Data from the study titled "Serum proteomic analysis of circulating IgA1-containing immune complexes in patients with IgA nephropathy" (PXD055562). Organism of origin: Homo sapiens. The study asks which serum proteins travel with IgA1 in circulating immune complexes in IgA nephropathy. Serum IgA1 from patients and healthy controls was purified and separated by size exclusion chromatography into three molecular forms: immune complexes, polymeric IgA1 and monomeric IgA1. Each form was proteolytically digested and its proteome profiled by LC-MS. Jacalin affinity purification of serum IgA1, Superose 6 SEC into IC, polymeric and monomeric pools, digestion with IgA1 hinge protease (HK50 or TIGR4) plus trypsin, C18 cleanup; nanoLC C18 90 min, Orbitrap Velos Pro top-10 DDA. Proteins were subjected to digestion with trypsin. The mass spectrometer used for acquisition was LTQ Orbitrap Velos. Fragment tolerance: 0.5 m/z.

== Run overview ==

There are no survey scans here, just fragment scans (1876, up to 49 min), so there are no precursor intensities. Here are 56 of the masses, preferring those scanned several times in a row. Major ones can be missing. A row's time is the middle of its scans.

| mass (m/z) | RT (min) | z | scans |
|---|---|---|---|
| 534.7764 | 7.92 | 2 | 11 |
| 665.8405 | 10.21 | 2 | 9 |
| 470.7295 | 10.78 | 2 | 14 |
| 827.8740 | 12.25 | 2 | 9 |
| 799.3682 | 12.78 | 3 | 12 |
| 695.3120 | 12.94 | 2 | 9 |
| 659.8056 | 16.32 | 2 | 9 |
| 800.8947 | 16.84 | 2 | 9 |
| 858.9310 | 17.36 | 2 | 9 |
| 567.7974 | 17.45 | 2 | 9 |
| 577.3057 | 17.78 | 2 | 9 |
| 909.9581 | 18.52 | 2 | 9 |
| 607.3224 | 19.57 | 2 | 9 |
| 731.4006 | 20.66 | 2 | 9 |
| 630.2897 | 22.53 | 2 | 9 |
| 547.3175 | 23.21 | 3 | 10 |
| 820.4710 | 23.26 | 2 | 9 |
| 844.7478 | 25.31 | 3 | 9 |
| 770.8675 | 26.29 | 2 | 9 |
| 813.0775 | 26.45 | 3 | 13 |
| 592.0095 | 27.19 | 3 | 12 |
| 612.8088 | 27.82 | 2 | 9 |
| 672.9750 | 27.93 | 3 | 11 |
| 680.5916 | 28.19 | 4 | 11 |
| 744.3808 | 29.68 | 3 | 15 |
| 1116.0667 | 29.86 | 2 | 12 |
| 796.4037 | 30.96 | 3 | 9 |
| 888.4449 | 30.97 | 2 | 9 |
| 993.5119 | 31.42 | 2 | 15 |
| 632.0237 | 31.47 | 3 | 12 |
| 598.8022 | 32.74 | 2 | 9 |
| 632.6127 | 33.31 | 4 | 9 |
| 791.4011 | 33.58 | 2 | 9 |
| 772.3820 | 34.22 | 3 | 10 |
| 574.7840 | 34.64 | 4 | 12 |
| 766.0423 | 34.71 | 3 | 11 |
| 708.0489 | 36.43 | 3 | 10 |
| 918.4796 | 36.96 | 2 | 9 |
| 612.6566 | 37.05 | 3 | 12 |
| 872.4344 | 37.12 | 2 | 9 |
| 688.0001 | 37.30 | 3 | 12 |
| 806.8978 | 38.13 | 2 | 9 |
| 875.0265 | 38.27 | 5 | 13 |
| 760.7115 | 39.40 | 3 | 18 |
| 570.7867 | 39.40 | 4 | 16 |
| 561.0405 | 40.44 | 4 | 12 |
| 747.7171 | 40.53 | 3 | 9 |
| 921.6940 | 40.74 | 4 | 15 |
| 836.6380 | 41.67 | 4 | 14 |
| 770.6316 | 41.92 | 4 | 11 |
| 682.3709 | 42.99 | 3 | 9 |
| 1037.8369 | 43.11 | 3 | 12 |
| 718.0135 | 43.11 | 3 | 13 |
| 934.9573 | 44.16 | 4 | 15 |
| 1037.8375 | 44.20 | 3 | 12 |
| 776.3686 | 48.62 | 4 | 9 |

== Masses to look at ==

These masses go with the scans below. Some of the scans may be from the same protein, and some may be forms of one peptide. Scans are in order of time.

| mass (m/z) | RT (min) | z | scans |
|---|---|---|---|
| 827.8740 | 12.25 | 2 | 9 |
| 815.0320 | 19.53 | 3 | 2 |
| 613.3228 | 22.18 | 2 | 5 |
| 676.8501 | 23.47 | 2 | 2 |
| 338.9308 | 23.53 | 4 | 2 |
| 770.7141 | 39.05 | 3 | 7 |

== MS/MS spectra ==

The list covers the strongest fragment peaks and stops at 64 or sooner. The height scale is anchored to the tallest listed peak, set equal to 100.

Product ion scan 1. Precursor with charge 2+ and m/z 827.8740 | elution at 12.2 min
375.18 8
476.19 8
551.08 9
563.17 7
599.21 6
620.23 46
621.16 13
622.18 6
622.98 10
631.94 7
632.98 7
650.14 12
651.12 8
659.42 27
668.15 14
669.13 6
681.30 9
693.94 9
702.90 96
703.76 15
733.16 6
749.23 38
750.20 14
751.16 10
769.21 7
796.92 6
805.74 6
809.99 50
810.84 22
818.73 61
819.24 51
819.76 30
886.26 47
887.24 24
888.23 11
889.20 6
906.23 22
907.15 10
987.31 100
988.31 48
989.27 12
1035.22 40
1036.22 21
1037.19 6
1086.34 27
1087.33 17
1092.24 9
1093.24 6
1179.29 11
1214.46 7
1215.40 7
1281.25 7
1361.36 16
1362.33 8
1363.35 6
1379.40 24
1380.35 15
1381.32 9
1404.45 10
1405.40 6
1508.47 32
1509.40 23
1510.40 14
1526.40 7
Peptide: SYSCQVTHEGSTVEK (prob. 99%)
What each peak is: 476.19: y(4) | 563.17: y(5) | 620.23: y(6) | 749.23: y(7) | 886.26: y(8) | 987.31: y(9) | 1086.34: y(10) | 1214.46: y(11) | 659.42: y(12) 2+ | 1404.45: y(13) | 702.90: y(13) 2+ | 668.15: b(6) | 769.21: b(7) | 906.23: b(8) | 1035.22: b(9) | 1092.24: b(10) | 1179.29: b(11) | 1379.40: b(13) | 1508.47: b(14) | 551.08: b(5)-H2O | 650.14: b(6)-H2O | 1361.36: b(13)-H2O | 818.73: p-H2O 2+ | 621.16: y(6) M+1 | 669.13: b(6) M+1 | 750.20: y(7) M+1 | 887.24: y(8) M+1 | 907.15: b(8) M+1 | 988.31: y(9) M+1 | 1036.22: b(9) M+1 | 1087.33: y(10) M+1 | 1093.24: b(10) M+1 | 1362.33: b(13)-H2O M+1 | 1380.35: b(13) M+1 | 1405.40: y(13) M+1 | 1509.40: b(14) M+1

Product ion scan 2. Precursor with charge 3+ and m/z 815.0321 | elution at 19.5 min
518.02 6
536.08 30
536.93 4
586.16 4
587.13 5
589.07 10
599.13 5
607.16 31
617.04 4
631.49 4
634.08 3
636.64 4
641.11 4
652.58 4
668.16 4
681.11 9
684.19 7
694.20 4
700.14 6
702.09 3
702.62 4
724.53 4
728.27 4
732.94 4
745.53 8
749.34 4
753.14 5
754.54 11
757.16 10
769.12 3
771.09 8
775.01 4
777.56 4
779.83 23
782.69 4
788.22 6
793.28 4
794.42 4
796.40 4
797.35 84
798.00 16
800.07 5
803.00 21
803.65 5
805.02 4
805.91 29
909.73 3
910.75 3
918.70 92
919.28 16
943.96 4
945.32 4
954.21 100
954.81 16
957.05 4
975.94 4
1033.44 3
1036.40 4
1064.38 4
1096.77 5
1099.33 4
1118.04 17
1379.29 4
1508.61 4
Peptide: SYSCQVTHEGSTVEKTVAPTECS (prob. 90%)
What each peak is: 536.08: y(5) | 607.16: y(6) | 1508.61: b(14) | 754.54: b(14) 2+ | 918.70: b(17) 2+ | 954.21: b(18) 2+ | 1118.04: b(21) 2+ | 589.07: y(6)-H2O | 536.93: y(5) M+1

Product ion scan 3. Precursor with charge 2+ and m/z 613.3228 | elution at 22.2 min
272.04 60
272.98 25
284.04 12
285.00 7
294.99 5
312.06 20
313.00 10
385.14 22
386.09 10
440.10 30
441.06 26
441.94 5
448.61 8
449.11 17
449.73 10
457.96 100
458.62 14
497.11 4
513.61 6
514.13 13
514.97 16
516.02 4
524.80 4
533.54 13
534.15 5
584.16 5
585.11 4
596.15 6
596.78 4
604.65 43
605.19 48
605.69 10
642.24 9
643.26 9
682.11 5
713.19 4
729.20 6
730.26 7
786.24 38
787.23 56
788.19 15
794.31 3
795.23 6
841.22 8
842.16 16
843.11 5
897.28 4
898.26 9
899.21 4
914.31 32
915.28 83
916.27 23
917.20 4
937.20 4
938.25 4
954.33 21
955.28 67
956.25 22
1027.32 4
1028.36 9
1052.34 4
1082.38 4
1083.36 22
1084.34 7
Peptide: AAGASPAEKGGGPR (prob. 35%)
What each peak is: 272.04: y(2) | 955.28: y(10) | 513.61: y(11) 2+ | 1083.36: y(12) | 897.28: b(11) | 449.11: b(11) 2+ | 954.33: b(12) | 312.06: y(3)-NH3 | 682.11: y(7)-H2O | 604.65: p-H2O 2+ | 605.19: p-NH3 2+ | 956.25: y(10) M+1 | 1084.34: y(12) M+1

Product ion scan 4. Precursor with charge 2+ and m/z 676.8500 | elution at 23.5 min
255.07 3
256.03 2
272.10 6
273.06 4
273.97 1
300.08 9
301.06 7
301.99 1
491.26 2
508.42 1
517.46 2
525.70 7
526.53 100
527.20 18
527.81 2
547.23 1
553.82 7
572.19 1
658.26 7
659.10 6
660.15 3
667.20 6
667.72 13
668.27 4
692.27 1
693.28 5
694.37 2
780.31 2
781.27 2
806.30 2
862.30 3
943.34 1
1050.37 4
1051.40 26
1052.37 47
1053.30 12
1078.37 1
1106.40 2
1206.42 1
Peptide: FVYHLSDLCKK (prob. 90%)
What each peak is: 491.26: y(4) | 693.28: y(6) | 553.82: y(9) 2+ | 547.23: b(4) | 862.30: b(7) | 1078.37: b(9) | 1206.42: b(10) | 1050.37: a(9) | 667.72: p-H2O 2+ | 694.37: y(6) M+1

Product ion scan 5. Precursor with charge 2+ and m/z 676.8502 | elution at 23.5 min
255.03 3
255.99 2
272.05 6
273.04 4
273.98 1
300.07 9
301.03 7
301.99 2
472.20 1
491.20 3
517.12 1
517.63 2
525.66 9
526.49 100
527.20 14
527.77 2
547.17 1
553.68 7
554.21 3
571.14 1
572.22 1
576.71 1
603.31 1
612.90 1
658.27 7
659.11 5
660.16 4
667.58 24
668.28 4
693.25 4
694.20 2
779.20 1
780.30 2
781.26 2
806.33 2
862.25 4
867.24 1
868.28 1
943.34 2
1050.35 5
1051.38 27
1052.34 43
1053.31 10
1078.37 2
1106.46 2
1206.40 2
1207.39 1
The same precursor as scan 4 and at about the same time. Recurring here: that scan's b(4), b(7), b(9), b(10), y(4), y(6) and y(9) 2+.
Peptide: FVYHLSDLCKK (prob. 90%)
What each peak is: 491.20: y(4) | 693.25: y(6) | 943.34: y(8) | 553.68: y(9) 2+ | 547.17: b(4) | 862.25: b(7) | 1078.37: b(9) | 1206.40: b(10) | 1050.35: a(9) | 667.58: p-H2O 2+ | 694.20: y(6) M+1 | 1207.39: b(10) M+1

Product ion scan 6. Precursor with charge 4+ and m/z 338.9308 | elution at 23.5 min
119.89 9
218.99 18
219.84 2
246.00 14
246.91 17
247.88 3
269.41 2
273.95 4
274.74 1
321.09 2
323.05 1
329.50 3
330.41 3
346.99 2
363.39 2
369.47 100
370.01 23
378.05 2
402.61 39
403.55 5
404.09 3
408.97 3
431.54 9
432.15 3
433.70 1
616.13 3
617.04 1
Peptide: FVYHLSDLCKK (prob. 99%)
What each peak is: 378.05: y(3) | 246.00: y(4) 2+ | 404.09: y(7) 2+ | 369.47: y(9) 3+ | 402.61: y(10) 3+ | 431.54: b(7) 2+ | 218.99: a(2) | 119.89: Imm-F

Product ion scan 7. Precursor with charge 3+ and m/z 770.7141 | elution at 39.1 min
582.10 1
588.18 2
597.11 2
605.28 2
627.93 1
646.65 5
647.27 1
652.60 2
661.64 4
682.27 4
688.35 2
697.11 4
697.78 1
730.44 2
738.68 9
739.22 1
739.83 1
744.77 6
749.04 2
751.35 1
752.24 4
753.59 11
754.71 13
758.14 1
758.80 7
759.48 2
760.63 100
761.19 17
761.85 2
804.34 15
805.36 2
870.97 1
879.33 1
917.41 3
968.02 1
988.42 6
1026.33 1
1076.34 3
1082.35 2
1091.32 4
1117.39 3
Peptide: KGETFSCM[+15.9949]VGHEALPLAFTQK (prob. 90%)
What each peak is: 804.34: y(7) | 917.41: y(8) | 988.42: y(9) | 1117.39: y(10) | 1091.32: y(20) 2+ | 661.64: b(12) 2+ | 753.59: b(14) 2+ | 744.77: b(14)-H2O 2+ | 805.36: y(7) M+1

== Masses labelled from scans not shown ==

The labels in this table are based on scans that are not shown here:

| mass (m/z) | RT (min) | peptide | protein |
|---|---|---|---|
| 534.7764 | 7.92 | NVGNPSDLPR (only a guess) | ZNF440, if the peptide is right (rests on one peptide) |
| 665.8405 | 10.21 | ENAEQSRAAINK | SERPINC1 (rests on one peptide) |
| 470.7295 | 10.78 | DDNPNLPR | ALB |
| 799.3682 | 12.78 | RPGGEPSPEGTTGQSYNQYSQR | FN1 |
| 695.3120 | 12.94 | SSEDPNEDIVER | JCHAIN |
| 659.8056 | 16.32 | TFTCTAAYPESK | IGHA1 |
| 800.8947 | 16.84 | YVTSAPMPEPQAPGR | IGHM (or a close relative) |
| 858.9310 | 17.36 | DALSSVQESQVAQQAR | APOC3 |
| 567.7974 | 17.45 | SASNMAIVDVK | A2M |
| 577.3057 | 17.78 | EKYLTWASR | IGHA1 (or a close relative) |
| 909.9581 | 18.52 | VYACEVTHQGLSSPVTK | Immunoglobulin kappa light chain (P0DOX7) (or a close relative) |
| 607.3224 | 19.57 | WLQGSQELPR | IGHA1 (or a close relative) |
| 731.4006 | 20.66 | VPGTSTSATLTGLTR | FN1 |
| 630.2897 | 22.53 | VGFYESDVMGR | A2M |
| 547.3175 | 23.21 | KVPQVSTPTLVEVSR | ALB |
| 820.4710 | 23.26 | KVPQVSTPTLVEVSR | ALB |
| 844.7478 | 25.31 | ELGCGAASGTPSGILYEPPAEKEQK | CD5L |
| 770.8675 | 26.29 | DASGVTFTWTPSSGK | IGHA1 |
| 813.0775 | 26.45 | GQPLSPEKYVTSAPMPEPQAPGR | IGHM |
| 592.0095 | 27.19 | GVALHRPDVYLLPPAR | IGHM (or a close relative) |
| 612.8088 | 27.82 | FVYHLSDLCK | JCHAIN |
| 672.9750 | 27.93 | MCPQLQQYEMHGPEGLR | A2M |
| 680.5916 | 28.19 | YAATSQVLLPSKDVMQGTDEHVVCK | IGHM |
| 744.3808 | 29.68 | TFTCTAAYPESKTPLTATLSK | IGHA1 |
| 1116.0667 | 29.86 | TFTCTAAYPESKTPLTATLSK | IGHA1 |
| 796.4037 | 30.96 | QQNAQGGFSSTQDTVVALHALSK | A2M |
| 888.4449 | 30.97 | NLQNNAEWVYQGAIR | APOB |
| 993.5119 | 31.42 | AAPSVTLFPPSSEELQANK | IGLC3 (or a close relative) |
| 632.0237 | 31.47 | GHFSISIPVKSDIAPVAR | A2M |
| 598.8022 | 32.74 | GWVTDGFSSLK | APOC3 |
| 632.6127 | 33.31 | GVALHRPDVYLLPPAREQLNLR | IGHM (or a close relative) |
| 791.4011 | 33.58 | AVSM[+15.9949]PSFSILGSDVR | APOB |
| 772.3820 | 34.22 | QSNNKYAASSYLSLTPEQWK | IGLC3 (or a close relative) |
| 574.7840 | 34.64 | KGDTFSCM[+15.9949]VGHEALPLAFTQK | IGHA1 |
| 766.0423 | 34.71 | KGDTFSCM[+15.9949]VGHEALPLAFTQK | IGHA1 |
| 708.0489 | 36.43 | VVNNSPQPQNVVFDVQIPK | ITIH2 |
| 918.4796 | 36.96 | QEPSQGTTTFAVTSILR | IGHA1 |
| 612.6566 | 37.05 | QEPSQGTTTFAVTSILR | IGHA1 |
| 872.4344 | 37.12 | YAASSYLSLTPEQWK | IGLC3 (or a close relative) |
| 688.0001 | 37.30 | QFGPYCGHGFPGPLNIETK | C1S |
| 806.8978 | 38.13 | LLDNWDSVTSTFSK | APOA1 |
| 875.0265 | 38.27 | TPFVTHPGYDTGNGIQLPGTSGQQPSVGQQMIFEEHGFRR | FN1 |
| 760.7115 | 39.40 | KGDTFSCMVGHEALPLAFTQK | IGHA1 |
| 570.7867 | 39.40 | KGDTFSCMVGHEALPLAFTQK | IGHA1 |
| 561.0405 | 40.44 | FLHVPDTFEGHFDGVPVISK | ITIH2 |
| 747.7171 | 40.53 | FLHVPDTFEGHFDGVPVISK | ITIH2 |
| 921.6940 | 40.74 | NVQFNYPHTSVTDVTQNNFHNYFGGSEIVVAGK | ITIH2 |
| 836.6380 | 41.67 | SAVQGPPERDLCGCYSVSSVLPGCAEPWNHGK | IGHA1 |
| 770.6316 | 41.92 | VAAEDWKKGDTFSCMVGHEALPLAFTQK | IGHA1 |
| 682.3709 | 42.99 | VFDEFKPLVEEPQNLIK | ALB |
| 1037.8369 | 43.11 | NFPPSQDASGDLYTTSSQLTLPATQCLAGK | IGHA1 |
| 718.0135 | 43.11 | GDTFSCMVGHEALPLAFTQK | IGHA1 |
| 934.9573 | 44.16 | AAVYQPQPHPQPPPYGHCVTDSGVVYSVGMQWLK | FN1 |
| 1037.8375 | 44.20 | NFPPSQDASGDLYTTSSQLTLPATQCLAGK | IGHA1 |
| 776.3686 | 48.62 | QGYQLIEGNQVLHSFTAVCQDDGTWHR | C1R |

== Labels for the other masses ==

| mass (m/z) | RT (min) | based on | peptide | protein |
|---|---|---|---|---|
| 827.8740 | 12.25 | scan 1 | SYSCQVTHEGSTVEK | IGLC3 (or a close relative) |
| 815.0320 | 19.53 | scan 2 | SYSCQVTHEGSTVEKTVAPTECS | IGLC3 (or a close relative) |
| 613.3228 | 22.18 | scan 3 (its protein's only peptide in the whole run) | AAGASPAEKGGGPR (only a guess) | OTUD7A, if the peptide is right (rests on one peptide) |
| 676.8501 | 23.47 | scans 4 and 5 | FVYHLSDLCKK | JCHAIN |
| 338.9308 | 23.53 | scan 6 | FVYHLSDLCKK | JCHAIN |
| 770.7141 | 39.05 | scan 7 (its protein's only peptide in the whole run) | KGETFSCM[+15.9949]VGHEALPLAFTQK | Immunoglobulin alpha-2 heavy chain (P0DOX2) (or a close relative) (rests on one peptide) |

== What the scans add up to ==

- Scans 1 and 2: 2 peptides of Immunoglobulin lambda constant 3 (IGLC3, P0DOY3). These scans cover residues 84-106 of its 106 residues. Each could also come from a close relative.